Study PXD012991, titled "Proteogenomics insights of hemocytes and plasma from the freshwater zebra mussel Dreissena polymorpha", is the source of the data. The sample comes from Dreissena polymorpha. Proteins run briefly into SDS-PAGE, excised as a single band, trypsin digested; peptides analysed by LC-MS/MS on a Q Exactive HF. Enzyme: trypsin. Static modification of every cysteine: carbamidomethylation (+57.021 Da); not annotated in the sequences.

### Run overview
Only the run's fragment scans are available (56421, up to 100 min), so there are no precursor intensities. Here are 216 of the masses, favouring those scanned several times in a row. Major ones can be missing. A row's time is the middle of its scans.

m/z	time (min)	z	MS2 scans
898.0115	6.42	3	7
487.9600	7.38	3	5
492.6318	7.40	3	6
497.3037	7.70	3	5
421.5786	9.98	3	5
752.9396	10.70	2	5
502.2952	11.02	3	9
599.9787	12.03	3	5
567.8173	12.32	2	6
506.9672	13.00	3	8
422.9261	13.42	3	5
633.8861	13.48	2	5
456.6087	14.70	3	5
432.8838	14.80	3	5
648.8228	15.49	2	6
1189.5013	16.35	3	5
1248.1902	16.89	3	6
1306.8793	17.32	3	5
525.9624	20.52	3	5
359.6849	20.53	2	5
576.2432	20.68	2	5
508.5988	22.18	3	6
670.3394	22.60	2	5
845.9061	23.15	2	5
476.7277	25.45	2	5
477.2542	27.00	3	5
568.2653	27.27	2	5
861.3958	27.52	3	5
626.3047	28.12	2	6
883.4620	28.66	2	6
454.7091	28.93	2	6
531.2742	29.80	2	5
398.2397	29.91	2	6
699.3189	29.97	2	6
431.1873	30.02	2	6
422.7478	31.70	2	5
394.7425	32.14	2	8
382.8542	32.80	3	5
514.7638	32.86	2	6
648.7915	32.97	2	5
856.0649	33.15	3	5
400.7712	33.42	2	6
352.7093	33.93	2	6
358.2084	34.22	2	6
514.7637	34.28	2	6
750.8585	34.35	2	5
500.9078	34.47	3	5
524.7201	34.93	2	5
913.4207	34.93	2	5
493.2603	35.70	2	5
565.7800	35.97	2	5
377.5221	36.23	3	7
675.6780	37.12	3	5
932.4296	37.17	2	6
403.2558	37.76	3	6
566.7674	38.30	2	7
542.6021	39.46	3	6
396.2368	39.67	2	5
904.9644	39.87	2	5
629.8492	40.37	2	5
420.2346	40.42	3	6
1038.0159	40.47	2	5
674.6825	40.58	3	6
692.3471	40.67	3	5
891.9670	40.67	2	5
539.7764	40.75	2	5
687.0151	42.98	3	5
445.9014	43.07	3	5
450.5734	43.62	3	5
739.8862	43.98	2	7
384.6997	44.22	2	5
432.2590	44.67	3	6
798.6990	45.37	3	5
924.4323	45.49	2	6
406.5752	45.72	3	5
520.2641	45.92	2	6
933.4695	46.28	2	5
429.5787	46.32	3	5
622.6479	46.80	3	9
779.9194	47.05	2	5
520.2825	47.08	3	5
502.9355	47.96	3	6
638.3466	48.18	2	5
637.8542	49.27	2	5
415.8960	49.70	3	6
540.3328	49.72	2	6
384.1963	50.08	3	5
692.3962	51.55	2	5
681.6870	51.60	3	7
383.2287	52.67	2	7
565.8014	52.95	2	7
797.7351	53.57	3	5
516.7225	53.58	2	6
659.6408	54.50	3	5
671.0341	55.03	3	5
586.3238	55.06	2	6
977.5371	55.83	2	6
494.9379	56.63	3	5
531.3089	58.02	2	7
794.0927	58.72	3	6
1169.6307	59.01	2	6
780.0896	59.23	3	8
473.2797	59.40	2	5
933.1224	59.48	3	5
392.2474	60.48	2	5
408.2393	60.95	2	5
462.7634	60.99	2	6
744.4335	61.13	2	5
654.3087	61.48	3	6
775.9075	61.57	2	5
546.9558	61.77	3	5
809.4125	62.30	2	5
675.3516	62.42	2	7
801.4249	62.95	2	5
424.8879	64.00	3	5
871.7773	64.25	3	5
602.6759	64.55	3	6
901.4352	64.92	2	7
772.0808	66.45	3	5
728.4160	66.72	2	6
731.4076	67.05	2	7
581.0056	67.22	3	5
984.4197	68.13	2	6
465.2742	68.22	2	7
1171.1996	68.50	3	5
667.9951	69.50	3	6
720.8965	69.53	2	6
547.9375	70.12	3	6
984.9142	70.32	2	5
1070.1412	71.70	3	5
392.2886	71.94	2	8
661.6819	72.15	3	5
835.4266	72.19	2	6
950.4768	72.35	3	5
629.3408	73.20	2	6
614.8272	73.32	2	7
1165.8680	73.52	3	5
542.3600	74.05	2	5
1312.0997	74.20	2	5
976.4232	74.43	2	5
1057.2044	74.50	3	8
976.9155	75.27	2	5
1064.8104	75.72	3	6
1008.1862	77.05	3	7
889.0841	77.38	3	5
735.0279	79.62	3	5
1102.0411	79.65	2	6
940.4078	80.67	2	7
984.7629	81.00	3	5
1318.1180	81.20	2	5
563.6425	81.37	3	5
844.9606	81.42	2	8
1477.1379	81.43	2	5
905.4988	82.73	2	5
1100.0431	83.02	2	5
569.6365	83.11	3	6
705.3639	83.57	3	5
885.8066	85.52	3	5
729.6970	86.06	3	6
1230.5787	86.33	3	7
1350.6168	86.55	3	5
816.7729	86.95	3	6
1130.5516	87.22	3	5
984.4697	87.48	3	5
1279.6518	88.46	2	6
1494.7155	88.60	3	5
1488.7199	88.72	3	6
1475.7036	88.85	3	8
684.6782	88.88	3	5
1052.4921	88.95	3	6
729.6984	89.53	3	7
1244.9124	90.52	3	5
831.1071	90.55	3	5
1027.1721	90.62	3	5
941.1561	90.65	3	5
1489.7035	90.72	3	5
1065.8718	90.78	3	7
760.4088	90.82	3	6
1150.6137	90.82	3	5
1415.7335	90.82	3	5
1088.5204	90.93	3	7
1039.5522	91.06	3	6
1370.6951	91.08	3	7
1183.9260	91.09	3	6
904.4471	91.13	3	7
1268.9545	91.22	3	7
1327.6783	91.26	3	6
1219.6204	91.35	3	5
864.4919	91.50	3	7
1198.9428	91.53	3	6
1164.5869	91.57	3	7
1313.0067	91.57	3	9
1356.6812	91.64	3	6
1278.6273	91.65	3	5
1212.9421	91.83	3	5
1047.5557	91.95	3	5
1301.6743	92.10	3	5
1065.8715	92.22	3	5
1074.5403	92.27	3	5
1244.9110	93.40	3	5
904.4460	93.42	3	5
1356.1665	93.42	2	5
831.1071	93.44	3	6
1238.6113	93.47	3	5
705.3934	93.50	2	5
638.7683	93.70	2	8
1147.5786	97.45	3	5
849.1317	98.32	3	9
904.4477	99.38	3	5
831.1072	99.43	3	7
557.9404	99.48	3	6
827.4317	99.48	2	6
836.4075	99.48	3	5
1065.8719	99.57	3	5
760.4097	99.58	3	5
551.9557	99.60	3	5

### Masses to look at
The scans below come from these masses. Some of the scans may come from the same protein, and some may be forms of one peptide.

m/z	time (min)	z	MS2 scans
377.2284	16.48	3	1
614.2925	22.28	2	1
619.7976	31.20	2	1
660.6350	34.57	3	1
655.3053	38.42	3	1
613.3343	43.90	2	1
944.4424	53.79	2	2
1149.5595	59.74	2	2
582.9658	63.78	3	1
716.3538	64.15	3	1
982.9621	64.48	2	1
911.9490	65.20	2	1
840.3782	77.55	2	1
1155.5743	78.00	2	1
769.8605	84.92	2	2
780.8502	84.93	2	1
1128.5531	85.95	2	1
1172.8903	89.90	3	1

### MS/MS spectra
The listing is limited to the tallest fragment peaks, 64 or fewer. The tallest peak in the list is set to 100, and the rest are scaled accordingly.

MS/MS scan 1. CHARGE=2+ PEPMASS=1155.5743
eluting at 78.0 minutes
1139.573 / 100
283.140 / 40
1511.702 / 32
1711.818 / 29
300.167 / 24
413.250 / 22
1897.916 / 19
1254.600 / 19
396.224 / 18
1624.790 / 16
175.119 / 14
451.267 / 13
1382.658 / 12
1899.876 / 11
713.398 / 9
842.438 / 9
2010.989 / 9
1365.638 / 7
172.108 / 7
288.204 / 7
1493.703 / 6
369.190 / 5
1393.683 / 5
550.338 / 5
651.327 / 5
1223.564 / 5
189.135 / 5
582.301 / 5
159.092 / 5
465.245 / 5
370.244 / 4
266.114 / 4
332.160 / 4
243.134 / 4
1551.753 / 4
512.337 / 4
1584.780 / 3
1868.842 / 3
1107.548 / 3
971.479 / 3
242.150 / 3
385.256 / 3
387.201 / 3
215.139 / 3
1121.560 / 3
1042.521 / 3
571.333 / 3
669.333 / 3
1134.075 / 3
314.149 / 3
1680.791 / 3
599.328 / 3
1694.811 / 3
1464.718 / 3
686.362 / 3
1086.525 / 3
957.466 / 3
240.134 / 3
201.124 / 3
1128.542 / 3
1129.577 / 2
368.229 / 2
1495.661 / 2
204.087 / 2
Potential peptides:
1. K(+43.01)QIWSIEQDPAEEYVYIR - 80%
2. (+43.01)-KQIWSIEQDPAEEYVYIR - 5%
These differ only in where the modification sits.
Source protein: Fascin (DPMN_023724, A0A9D4LMM8)
Explained peaks, taking the likeliest candidate: 159.092 [imm(W)], 175.119 [y1], 201.124 [internal SI], 215.139 [internal IE-28], 242.150 [internal QI], 243.134 [internal IE], 283.140 [b2-17], 288.204 [y2], 300.167 [b2], 369.190 [internal IWS-18], 385.256 [a3], 387.201 [internal IWS], 396.224 [b3-17], 413.250 [b3], 451.267 [y3], 550.338 [y4], 571.333 [a4], 582.301 [b4-17], 599.328 [b4], 669.333 [b5-17], 686.362 [b5], 713.398 [y5], 842.438 [y6], 971.479 [y7], 1042.521 [y8], 1121.560 [y9-18], 1139.573 [y9], 1254.600 [y10], 1365.638 [y11-17], 1382.658 [y11], 1493.703 [y12-18], 1511.702 [y12], 1624.790 [y13], 1711.818 [y14], 2010.989 [y16]

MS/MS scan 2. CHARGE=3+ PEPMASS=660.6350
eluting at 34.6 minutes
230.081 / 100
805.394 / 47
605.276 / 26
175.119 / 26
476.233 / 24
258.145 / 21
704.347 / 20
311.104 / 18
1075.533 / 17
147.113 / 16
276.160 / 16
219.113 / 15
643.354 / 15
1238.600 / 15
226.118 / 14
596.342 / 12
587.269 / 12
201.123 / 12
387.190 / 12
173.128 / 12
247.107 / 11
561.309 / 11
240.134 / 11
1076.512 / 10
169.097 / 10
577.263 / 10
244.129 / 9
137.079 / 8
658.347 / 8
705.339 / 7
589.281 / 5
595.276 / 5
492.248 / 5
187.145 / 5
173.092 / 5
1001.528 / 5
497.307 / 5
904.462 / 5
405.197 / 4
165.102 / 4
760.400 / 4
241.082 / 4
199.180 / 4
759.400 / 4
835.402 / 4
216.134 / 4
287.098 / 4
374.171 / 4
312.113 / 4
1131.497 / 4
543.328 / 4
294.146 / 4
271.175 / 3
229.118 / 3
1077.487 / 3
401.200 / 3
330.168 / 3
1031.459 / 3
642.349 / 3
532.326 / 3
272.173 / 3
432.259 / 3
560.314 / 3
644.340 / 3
Potential peptides:
1. YM(+15.99)TSDKYGNVTVEAEEK - 99%
Source protein: Fascin (DPMN_023724, A0A9D4LMM8)
Explained peaks: 147.113 [y1], 247.107 [b2-64], 258.145 [y2-18], 276.160 [y2], 311.104 [b2], 330.168 [internal TVE], 387.190 [y3-18], 401.200 [internal TVEA], 405.197 [y3], 476.233 [y4], 587.269 [y5-18], 605.276 [y5], 704.347 [y6], 805.394 [y7], 835.402 [y15^2], 904.462 [y8], 1075.533 [y10], 1238.600 [y11]

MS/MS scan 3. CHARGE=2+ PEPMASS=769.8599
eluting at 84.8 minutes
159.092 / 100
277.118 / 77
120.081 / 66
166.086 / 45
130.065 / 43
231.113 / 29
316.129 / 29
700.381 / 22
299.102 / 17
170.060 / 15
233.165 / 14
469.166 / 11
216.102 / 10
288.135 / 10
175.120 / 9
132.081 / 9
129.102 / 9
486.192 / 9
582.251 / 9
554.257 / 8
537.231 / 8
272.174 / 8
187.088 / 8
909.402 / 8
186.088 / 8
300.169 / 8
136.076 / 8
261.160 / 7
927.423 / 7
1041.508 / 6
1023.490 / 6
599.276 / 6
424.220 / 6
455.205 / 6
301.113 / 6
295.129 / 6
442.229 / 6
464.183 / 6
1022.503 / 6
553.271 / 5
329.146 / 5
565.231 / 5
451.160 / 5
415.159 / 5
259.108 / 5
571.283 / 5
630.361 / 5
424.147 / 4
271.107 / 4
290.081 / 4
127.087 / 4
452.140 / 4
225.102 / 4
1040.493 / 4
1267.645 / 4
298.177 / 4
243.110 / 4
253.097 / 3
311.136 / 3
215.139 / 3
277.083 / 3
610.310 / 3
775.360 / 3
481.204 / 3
Potential peptides:
1. ANGNEIGSTTLWEF - 99%
Source protein: Fascin (DPMN_023724, A0A9D4LMM8)
Explained peaks: 120.081 [imm(F)], 159.092 [imm(W)], 166.086 [y1], 186.088 [b2], 215.139 [internal TL], 225.102 [b3-18], 243.110 [b3], 272.174 [internal LW-28], 277.118 [y2-18], 288.135 [internal WE-28], 295.129 [y2], 300.169 [internal LW], 301.113 [internal GNE], 316.129 [internal WE], 415.159 [internal NGNE], 469.166 [b5-17], 481.204 [y3], 486.192 [b5], 571.283 [a6], 582.251 [b6-17], 599.276 [b6], 927.423 [b10-18], 1040.493 [b11-18]

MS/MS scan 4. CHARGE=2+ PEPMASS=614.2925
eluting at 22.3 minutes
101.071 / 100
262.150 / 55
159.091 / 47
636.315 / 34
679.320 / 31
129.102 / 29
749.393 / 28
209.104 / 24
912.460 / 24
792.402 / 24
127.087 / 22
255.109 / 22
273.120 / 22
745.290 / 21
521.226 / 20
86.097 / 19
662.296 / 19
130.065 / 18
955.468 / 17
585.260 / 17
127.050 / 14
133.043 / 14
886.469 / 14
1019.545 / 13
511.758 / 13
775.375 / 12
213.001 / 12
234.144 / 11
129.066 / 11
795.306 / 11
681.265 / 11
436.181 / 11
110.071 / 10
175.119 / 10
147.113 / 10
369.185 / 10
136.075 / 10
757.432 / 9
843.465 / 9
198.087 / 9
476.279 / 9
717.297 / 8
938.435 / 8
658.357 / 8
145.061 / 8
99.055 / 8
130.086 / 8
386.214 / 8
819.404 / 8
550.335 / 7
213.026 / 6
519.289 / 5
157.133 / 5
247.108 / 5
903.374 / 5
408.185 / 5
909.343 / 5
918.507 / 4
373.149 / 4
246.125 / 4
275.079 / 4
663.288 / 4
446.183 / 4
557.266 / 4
Potential peptides:
1. GSQYICNK(+43.01)SK - 90%
Source protein: Fascin (DPMN_023724, A0A9D4LMM8)
Explained peaks: 86.097 [imm(L/I)], 101.071 [imm(Q)], 127.050 [b2-18], 129.102 [y1-18], 130.086 [y1-17], 133.043 [imm(C(cam))], 136.075 [imm(Y)], 145.061 [b2], 147.113 [y1], 234.144 [y2], 255.109 [b3-18], 273.120 [b3], 408.185 [a4], 436.181 [b4], 446.183 [internal CNK(+43.01)], 519.289 [y4], 662.296 [y5-17], 679.320 [y5], 775.375 [y6-17], 792.402 [y6], 938.435 [y7-17], 955.468 [y7]

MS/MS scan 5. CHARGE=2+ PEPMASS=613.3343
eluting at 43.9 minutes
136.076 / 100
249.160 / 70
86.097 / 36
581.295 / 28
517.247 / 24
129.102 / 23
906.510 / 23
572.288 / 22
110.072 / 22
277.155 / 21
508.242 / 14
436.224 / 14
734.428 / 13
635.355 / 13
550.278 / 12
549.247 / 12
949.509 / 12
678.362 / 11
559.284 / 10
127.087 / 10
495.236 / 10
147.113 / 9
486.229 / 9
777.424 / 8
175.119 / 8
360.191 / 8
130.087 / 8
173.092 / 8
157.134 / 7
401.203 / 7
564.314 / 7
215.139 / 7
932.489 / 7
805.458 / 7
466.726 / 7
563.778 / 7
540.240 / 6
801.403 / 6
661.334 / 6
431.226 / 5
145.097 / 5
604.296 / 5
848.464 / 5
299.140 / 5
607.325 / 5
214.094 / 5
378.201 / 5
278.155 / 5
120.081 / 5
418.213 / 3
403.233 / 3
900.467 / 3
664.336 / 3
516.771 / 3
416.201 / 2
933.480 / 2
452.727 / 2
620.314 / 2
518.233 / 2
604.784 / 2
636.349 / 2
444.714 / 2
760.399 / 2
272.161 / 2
Potential peptides:
1. YLTAVAK(+43.01)GTMK - 90%
Source protein: Fascin (DPMN_023724, A0A9D4LMM8)
Explained peaks: 86.097 [imm(L/I)], 129.102 [y1-18], 130.087 [y1-17], 136.076 [imm(Y)], 145.097 [internal TA-28], 147.113 [y1], 173.092 [internal TA], 215.139 [internal LT], 249.160 [a2], 272.161 [internal TAV], 277.155 [b2], 278.155 [y2], 360.191 [b3-18], 378.201 [b3], 418.213 [y4-18], 431.226 [b4-18], 436.224 [y4], 607.325 [y5], 661.334 [y6-17], 678.362 [y6], 760.399 [y7-17], 777.424 [y7], 848.464 [y8], 932.489 [y9-17], 949.509 [y9]

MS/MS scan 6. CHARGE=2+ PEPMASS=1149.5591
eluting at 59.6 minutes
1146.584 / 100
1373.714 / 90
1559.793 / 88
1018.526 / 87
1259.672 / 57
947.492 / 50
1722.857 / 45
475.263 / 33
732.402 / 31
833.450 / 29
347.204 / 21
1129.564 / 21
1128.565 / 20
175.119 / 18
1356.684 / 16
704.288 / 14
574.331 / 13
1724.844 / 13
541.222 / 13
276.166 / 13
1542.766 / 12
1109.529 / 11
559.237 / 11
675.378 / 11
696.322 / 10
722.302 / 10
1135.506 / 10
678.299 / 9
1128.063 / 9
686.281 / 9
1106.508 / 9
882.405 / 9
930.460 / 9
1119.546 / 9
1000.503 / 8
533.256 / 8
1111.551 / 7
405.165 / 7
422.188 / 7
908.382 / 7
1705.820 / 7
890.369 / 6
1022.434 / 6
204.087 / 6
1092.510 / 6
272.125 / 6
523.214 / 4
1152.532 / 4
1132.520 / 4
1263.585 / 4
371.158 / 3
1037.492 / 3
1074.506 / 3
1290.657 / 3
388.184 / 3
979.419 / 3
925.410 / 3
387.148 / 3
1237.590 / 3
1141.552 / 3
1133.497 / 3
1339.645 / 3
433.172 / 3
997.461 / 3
Potential peptides:
1. TSTDK(+43.01)YWNLQANTGTVQATR - 90%
Source protein: Fascin (DPMN_023724, A0A9D4LMM8)
Explained peaks: 175.119 [y1], 272.125 [b3-18], 276.166 [y2], 347.204 [y3], 387.148 [b4-18], 388.184 [internal TDK(+43.01)], 405.165 [b4], 475.263 [y4], 559.237 [b5-17], 574.331 [y5], 675.378 [y6], 722.302 [b6-17], 732.402 [y7], 833.450 [y8], 908.382 [b7-17], 925.410 [b7], 930.460 [y9-17], 947.492 [y9], 1018.526 [y10], 1129.564 [y11-17], 1135.506 [b9-17], 1146.584 [y11], 1152.532 [b9], 1259.672 [y12], 1356.684 [y13-17], 1373.714 [y13], 1542.766 [y14-17], 1559.793 [y14], 1705.820 [y15-17], 1722.857 [y15]

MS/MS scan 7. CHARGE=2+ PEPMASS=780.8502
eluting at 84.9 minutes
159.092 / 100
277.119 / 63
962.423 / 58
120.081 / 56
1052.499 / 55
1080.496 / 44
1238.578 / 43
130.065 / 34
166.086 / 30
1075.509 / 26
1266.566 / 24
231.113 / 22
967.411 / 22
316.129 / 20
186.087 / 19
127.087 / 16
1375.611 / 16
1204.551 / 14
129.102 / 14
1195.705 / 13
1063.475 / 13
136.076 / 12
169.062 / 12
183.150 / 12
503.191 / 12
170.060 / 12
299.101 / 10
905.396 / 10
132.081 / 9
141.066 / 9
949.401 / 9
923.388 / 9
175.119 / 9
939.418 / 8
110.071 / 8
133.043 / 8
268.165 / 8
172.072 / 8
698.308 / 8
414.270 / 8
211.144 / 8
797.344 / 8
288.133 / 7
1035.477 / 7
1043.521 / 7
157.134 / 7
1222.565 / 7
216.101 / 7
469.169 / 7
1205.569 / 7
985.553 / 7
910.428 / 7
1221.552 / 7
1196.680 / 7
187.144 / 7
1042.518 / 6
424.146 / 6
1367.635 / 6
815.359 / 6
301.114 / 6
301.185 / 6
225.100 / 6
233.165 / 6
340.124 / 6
Potential peptides: no reliable match

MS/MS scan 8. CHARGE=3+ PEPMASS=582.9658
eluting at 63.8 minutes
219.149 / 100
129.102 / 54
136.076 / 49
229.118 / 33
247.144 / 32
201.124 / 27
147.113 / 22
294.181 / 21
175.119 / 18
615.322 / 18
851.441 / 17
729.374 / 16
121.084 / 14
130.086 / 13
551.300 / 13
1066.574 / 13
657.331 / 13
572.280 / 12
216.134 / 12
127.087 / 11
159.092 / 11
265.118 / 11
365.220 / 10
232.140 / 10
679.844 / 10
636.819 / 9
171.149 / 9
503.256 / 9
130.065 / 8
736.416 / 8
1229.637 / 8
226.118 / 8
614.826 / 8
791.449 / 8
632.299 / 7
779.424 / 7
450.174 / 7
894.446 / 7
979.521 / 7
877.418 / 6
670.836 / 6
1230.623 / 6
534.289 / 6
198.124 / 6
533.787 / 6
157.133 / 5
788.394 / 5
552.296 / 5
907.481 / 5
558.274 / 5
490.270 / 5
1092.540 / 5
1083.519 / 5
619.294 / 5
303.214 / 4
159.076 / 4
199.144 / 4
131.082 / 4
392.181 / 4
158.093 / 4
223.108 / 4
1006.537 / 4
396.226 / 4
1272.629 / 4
Potential peptides: unassigned

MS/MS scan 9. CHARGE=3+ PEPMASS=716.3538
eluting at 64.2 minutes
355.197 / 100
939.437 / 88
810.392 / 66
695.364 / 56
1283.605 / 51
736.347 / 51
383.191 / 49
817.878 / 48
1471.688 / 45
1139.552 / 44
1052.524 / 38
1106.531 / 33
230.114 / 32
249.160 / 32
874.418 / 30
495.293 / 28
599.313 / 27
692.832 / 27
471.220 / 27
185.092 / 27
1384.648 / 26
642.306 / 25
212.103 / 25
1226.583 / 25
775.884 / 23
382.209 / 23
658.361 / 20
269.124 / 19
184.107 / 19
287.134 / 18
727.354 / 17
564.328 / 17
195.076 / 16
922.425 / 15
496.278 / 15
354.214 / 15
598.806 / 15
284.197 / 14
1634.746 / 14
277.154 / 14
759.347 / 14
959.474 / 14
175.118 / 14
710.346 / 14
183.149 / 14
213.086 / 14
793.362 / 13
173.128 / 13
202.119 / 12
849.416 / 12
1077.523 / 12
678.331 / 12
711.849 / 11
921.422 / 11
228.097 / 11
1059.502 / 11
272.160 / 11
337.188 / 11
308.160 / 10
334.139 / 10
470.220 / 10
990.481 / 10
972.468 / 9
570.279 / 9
Potential peptides:
1. QTGILYSTGSSLEDMNRFK - 99%
Source protein: Fascin (DPMN_023724, A0A9D4LMM8)
Explained peaks: 202.119 [a2], 212.103 [b2-18], 213.086 [b2-17], 230.114 [b2], 269.124 [b3-18], 272.160 [internal TGI], 277.154 [y2-17], 284.197 [internal GIL], 287.134 [b3], 382.209 [b4-18], 383.191 [b4-17], 470.220 [y7^2], 495.293 [b5-18], 496.278 [b5-17], 564.328 [y4], 570.279 [y9^2], 642.306 [y11^2], 658.361 [b6-18], 678.331 [y5-17], 692.832 [y12^2], 695.364 [y5], 710.346 [prec-18^3], 736.347 [y13^2], 793.362 [y6-17], 810.392 [y6], 817.878 [y14^2], 874.418 [y15^2], 921.422 [y7-18], 939.437 [y7], 959.474 [y17^2], 990.481 [b10-18], 1052.524 [y8], 1077.523 [b11-18], 1139.552 [y9], 1226.583 [y10], 1283.605 [y11], 1384.648 [y12], 1471.688 [y13], 1634.746 [y14]

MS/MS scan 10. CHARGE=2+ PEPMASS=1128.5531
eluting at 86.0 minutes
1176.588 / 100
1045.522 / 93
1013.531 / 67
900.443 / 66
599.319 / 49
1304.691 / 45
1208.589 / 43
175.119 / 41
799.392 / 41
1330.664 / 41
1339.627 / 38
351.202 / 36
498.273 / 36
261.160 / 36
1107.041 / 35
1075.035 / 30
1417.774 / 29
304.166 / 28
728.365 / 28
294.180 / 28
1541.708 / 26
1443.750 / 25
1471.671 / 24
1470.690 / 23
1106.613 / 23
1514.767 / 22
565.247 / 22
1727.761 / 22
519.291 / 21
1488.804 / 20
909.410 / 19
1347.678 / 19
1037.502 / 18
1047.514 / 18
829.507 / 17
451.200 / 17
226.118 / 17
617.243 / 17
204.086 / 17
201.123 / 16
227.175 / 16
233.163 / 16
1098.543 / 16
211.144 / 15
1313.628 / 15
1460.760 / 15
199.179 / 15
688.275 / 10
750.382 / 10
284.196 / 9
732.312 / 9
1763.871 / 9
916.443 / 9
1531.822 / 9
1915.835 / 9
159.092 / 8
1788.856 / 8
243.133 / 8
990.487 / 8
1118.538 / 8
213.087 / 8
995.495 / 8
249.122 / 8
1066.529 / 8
Potential peptides:
1. VGFM(+15.99)NCALK(+43.01)YLTAETFGFK - 90%
Source protein: Fascin (DPMN_023724, A0A9D4LMM8)
Explained peaks: 249.122 [internal TF], 294.180 [y2], 304.166 [b3], 351.202 [y3], 451.200 [b4], 498.273 [y4], 519.291 [internal ALK(+43.01)Y], 565.247 [b5], 599.319 [y5], 728.365 [y6], 732.312 [b7-64], 799.392 [y7], 900.443 [y8], 909.410 [b8], 1013.531 [y9], 1176.588 [y10], 1330.664 [y11-17], 1339.627 [b11-17], 1347.678 [y11], 1443.750 [y12-17], 1460.760 [y12], 1514.767 [y13-17], 1531.822 [y13], 1788.856 [y15-17]

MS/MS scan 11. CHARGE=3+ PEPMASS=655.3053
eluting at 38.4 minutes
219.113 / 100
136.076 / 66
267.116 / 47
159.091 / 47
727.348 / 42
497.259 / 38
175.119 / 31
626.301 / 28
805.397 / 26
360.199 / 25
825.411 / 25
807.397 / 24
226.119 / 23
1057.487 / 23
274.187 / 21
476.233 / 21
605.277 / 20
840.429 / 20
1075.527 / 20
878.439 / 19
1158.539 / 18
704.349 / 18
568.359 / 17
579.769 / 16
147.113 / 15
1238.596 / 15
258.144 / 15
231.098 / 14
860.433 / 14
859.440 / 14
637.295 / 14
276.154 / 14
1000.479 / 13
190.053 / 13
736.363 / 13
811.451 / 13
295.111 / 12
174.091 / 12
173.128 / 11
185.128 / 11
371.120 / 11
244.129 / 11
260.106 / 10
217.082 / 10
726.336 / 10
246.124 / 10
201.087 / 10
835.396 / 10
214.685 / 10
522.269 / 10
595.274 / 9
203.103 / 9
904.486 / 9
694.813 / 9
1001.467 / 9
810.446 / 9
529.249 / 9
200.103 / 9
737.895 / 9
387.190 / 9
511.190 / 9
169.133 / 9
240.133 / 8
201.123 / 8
Against scan 2, this peptide measures about 15.99 Da lighter. Recurring here: scan 2's y2, y4, y5, y6, y7, y10, y11 and y15^2. Shifted by that mass: scan 2's b2 to 295.111.
Potential peptides:
1. YMTSDKYGNVTVEAEEK - 99%
Source protein: Fascin (DPMN_023724, A0A9D4LMM8)
Explained peaks: 136.076 [imm(Y)], 147.113 [y1], 203.103 [y3^2], 258.144 [y2-18], 267.116 [a2], 276.154 [y2], 295.111 [b2], 387.190 [y3-18], 476.233 [y4], 605.277 [y5], 704.349 [y6], 805.397 [y7], 835.396 [y15^2], 1000.479 [y9-18], 1001.467 [y9-17], 1075.527 [y10], 1238.596 [y11]

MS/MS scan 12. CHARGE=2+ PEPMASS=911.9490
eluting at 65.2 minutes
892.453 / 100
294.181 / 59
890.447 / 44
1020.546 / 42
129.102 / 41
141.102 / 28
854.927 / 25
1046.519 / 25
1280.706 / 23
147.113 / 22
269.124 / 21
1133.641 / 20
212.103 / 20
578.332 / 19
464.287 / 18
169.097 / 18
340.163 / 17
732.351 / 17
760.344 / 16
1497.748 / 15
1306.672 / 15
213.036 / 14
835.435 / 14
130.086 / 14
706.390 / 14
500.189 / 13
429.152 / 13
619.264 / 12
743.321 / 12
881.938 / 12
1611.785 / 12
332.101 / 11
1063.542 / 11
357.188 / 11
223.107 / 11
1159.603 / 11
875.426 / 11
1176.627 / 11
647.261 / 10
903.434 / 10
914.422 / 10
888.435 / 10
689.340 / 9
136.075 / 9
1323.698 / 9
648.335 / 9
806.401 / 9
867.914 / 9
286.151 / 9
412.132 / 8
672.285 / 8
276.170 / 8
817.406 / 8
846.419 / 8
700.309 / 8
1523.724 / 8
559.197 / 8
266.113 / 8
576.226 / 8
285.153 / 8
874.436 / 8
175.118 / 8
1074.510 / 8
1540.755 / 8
Potential peptides:
1. APNGCFLK(+43.01)GEQNGLFK - 90%
Source protein: Fascin (DPMN_023724, A0A9D4LMM8)
Explained peaks: 129.102 [y1-18], 130.086 [y1-17], 141.102 [a2], 147.113 [y1], 169.097 [b2], 212.103 [internal PN], 266.113 [b3-17], 269.124 [internal PNG], 276.170 [y2-18], 285.153 [internal NGL], 294.181 [y2], 332.101 [internal NGC], 340.163 [b4], 429.152 [internal PNGC], 464.287 [y4], 500.189 [b5], 576.226 [internal PNGCF], 578.332 [y5], 619.264 [a6], 647.261 [b6], 700.309 [b13-17^2], 706.390 [y6], 732.351 [a7], 743.321 [b7-17], 760.344 [b7], 817.406 [y7-18], 835.435 [y7], 867.914 [y15-17^2], 874.436 [y8-18], 875.426 [y8-17], 892.453 [y8], 903.434 [prec-17^2], 914.422 [b8-17], 1046.519 [y9-17], 1063.542 [y9], 1159.603 [y10-17], 1176.627 [y10], 1306.672 [y11-17], 1323.698 [y11], 1523.724 [y13-17], 1540.755 [y13]

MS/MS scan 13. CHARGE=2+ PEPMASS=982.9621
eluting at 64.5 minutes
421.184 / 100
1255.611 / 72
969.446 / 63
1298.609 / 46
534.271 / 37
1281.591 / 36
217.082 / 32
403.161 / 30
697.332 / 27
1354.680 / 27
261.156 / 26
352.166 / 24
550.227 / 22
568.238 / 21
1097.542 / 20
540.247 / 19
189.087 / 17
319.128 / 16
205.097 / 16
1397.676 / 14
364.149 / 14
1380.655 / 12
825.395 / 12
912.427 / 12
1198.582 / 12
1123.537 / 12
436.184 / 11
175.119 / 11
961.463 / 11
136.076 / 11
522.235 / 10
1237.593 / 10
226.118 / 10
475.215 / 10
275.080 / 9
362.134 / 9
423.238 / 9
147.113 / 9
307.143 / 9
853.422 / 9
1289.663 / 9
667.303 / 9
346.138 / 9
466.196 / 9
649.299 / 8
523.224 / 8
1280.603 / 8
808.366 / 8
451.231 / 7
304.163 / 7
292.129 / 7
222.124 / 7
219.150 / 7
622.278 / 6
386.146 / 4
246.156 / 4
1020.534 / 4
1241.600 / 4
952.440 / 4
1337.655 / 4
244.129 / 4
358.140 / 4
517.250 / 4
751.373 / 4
Potential peptides:
1. SEFGFVGTK(+43.01)GSQYICNK - 85%
Source protein: Fascin (DPMN_023724, A0A9D4LMM8)
Explained peaks: 136.076 [imm(Y)], 147.113 [y1], 189.087 [a2], 205.097 [internal FG], 217.082 [b2], 244.129 [y2-17], 261.156 [y2], 275.080 [internal CN], 292.129 [internal QY], 304.163 [internal GFV], 346.138 [b3-18], 352.166 [internal FGF], 364.149 [b3], 403.161 [b4-18], 421.184 [y3], 436.184 [internal GSQY], 451.231 [internal FGFV], 517.250 [y4-17], 534.271 [y4], 540.247 [a5], 550.227 [b5-18], 568.238 [b5], 649.299 [b6-18], 667.303 [b6], 697.332 [y5], 808.366 [y6-17], 825.395 [y6], 912.427 [y7], 969.446 [y8], 1123.537 [y9-17], 1241.600 [y10], 1280.603 [y11-18], 1281.591 [y11-17], 1298.609 [y11], 1380.655 [y12-17], 1397.676 [y12]

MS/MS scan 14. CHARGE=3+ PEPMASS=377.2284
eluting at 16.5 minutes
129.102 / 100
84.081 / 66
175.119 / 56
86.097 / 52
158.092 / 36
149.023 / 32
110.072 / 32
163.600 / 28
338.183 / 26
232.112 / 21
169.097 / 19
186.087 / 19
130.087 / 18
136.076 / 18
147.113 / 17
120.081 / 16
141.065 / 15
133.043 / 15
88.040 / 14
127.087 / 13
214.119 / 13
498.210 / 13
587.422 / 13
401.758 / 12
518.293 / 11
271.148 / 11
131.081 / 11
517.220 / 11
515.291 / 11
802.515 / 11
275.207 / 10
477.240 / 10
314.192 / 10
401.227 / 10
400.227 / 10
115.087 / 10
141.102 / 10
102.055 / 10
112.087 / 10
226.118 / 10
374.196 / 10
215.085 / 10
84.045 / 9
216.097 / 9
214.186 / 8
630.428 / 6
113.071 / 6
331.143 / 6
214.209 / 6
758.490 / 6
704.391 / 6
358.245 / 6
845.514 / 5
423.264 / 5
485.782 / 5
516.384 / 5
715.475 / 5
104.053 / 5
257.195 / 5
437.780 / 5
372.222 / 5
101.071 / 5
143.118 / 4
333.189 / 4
Potential peptides: no peptide assigned

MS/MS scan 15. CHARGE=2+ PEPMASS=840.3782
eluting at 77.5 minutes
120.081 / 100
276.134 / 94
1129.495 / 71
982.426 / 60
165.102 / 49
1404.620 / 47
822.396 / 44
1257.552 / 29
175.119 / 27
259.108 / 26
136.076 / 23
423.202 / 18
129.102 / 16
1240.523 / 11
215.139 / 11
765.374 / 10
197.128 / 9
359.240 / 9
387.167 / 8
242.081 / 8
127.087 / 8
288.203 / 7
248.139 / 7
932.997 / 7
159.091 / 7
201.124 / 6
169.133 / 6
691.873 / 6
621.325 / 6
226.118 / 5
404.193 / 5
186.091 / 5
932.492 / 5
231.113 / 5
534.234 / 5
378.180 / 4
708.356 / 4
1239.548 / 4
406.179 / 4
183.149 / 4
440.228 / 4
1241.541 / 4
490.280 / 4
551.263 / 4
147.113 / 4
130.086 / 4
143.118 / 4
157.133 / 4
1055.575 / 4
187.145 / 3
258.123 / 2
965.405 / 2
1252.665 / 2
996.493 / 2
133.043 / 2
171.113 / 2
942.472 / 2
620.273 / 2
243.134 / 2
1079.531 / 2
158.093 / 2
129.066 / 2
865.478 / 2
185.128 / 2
Potential peptides:
1. FQFQFCGGSMMAIR - 99%
Source protein: Fascin (DPMN_023724, A0A9D4LMM8)
Explained peaks: 120.081 [imm(F)], 133.043 [imm(C(cam))], 157.133 [internal AI-28], 158.093 [y1-17], 175.119 [y1], 185.128 [internal AI], 248.139 [a2], 258.123 [b2-18], 259.108 [b2-17], 276.134 [b2], 288.203 [y2], 359.240 [y3], 404.193 [internal QFQ], 406.179 [b3-17], 423.202 [b3], 490.280 [y4], 534.234 [b4-17], 551.263 [b4], 620.273 [y11-18^2], 621.325 [y5], 708.356 [y6], 765.374 [y7], 822.396 [y8], 965.405 [y9-17], 982.426 [y9], 1129.495 [y10], 1239.548 [y11-18], 1240.523 [y11-17], 1257.552 [y11], 1404.620 [y12]

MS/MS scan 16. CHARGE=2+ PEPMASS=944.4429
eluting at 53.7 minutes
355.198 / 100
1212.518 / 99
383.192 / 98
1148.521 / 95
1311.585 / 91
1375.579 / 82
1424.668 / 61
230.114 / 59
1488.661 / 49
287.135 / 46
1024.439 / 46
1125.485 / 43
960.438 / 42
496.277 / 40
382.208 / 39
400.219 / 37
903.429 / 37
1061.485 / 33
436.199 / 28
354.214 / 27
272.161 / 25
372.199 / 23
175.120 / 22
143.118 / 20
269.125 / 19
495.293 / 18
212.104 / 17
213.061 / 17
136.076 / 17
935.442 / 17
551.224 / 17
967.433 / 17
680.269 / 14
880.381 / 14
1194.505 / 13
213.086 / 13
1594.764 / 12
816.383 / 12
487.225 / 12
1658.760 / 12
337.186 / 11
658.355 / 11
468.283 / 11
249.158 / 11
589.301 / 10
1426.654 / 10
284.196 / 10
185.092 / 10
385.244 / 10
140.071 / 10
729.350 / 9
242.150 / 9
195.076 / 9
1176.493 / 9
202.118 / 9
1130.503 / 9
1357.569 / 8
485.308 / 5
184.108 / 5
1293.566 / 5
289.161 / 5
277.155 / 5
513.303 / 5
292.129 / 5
Relative to scan 9, the neutral mass is about 259.17 Da lighter. Shared peaks include that scan's b2 and b3. Moved by the same mass: scan 9's y5 to 436.199 (y3 here), y6 to 551.224 (y4 here), y7 to 680.269 (y5 here), y9 to 880.381 (y7 here), y11 to 1024.439 (y9 here).
Potential peptides:
1. QTGILYSTGSSLEDM(+15.99)NR - 99%
Source protein: Fascin (DPMN_023724, A0A9D4LMM8)
Explained peaks: 136.076 [imm(Y)], 175.120 [y1], 202.118 [a2], 212.104 [b2-18], 213.086 [b2-17], 230.114 [b2], 249.158 [internal LY-28], 269.125 [b3-18], 272.161 [internal TGI], 277.155 [internal LY], 284.196 [internal GIL], 287.135 [b3], 289.161 [y2], 372.199 [y3-64], 382.208 [b4-18], 383.192 [b4-17], 385.244 [internal TGIL], 400.219 [b4], 436.199 [y3], 485.308 [a5], 487.225 [y4-64], 495.293 [b5-18], 496.277 [b5-17], 513.303 [b5], 551.224 [y4], 658.355 [b6-18], 680.269 [y5], 729.350 [y6-64], 816.383 [y7-64], 880.381 [y7], 935.442 [prec-18^2], 960.438 [y9-64], 1024.439 [y9], 1061.485 [y10-64], 1125.485 [y10], 1148.521 [y11-64], 1194.505 [y11-18], 1212.518 [y11], 1311.585 [y12-64], 1357.569 [y12-18], 1375.579 [y12], 1424.668 [y13-64], 1488.661 [y13], 1594.764 [y15-64], 1658.760 [y15]

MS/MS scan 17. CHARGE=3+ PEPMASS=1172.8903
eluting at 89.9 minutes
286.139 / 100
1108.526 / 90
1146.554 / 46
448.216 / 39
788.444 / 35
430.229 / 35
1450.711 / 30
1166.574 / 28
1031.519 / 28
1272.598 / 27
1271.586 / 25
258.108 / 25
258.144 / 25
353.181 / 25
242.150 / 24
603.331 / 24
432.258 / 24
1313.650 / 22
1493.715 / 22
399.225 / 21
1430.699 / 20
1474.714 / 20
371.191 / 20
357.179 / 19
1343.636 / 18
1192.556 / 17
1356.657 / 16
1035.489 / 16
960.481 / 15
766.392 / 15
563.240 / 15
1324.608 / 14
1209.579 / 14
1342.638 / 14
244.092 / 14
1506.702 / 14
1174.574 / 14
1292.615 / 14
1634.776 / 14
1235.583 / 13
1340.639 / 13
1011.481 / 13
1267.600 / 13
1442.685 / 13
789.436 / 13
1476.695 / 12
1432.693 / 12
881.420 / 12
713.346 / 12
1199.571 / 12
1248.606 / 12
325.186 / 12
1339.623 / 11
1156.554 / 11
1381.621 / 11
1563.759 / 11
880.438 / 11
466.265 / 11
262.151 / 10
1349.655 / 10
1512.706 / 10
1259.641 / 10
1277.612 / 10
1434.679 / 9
Potential peptides:
1. DGLLQDAIDANTLYMM(+15.99)EIHFGSLAFK(+43.01)DSEGR - 20%
2. DGLLQDAIDANTLYM(+15.99)MEIHFGSLAFK(+43.01)DSEGR - 15%
These differ only in where the modification sits.
Source protein: Fascin (DPMN_023724, A0A9D4LMM8), if the peptide is right
Explained peaks, taking the likeliest candidate: 258.144 [a3], 286.139 [b3], 357.179 [internal LQD], 371.191 [internal AIDA], 399.225 [b4], 448.216 [y4], 563.240 [y5], 713.346 [b7], 881.420 [y7], 1108.526 [b11-18], 1192.556 [y11-17], 1209.579 [y11], 1339.623 [y12-17], 1356.657 [y12], 1476.695 [y13-17], 1493.715 [y13], 1634.776 [b15]

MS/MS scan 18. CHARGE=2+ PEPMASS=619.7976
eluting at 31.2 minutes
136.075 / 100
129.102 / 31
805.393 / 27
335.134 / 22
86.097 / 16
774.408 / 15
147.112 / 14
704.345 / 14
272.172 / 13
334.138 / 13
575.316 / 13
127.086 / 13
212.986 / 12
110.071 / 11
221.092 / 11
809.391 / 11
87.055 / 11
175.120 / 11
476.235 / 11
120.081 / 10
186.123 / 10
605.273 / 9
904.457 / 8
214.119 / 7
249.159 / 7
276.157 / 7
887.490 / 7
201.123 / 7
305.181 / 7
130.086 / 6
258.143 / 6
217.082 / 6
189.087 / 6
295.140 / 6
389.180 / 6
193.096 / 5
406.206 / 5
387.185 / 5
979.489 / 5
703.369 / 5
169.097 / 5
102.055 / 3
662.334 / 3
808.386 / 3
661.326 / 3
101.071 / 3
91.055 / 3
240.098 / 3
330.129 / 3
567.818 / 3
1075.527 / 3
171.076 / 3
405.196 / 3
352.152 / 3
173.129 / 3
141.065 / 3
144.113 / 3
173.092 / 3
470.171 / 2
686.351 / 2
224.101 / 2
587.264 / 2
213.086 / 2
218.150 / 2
Against scan 11, the neutral mass is about 725.31 Da lighter. Shared peaks include scan 11's y1, y2, y4, y5, y6, y7 and y10.
Potential peptides:
1. YGNVTVEAEEK - 99%
Source protein: Fascin (DPMN_023724, A0A9D4LMM8)
Explained peaks: 87.055 [imm(N)], 102.055 [imm(E)], 129.102 [y1-18], 130.086 [y1-17], 136.075 [imm(Y)], 147.112 [y1], 173.129 [internal VT-28], 186.123 [internal NV-28], 193.096 [a2], 201.123 [internal VT], 214.119 [internal NV], 221.092 [b2], 258.143 [y2-18], 276.157 [y2], 330.129 [internal EAE], 335.134 [b3], 387.185 [y3-18], 405.196 [y3], 476.235 [y4], 587.264 [y5-18], 605.273 [y5], 704.345 [y6], 805.393 [y7], 904.457 [y8], 1075.527 [y10]

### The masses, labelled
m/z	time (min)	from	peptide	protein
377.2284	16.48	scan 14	unassigned	-
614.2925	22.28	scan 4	GSQYICNK(+43.01)SK	Fascin (A0A9D4LMM8)
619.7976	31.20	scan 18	YGNVTVEAEEK	Fascin (A0A9D4LMM8)
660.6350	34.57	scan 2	YM(+15.99)TSDKYGNVTVEAEEK	Fascin (A0A9D4LMM8)
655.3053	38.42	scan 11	YMTSDKYGNVTVEAEEK	Fascin (A0A9D4LMM8)
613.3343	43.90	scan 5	YLTAVAK(+43.01)GTMK	Fascin (A0A9D4LMM8)
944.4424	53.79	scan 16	QTGILYSTGSSLEDM(+15.99)NR	Fascin (A0A9D4LMM8)
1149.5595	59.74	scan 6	TSTDK(+43.01)YWNLQANTGTVQATR	Fascin (A0A9D4LMM8)
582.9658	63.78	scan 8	unassigned	-
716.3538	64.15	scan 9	QTGILYSTGSSLEDMNRFK	Fascin (A0A9D4LMM8)
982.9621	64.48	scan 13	SEFGFVGTK(+43.01)GSQYICNK	Fascin (A0A9D4LMM8)
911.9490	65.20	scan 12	APNGCFLK(+43.01)GEQNGLFK	Fascin (A0A9D4LMM8)
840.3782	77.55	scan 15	FQFQFCGGSMMAIR	Fascin (A0A9D4LMM8)
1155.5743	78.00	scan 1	K(+43.01)QIWSIEQDPAEEYVYIR (site uncertain)	Fascin (A0A9D4LMM8)
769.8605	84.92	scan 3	ANGNEIGSTTLWEF	Fascin (A0A9D4LMM8)
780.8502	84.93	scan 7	unassigned	-
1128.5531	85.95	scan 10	VGFM(+15.99)NCALK(+43.01)YLTAETFGFK	Fascin (A0A9D4LMM8)
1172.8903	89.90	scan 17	DGLLQDAIDANTLYMM(+15.99)EIHFGSLAFK(+43.01)DSEGR (only a guess)	Fascin (A0A9D4LMM8), if the peptide is right

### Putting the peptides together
- Scans 1, 2, 3, 4, 5, 6, 9, 10, 11, 12, 13, 15, 16 and 18: 13 peptides of Fascin (DPMN_023724, A0A9D4LMM8). These scans cover residues 18-36, 47-64, 70-86, 230-240, 309-328, 361-379, 392-410 and 451-494 of its 494 residues. Scan 17 may belong here too.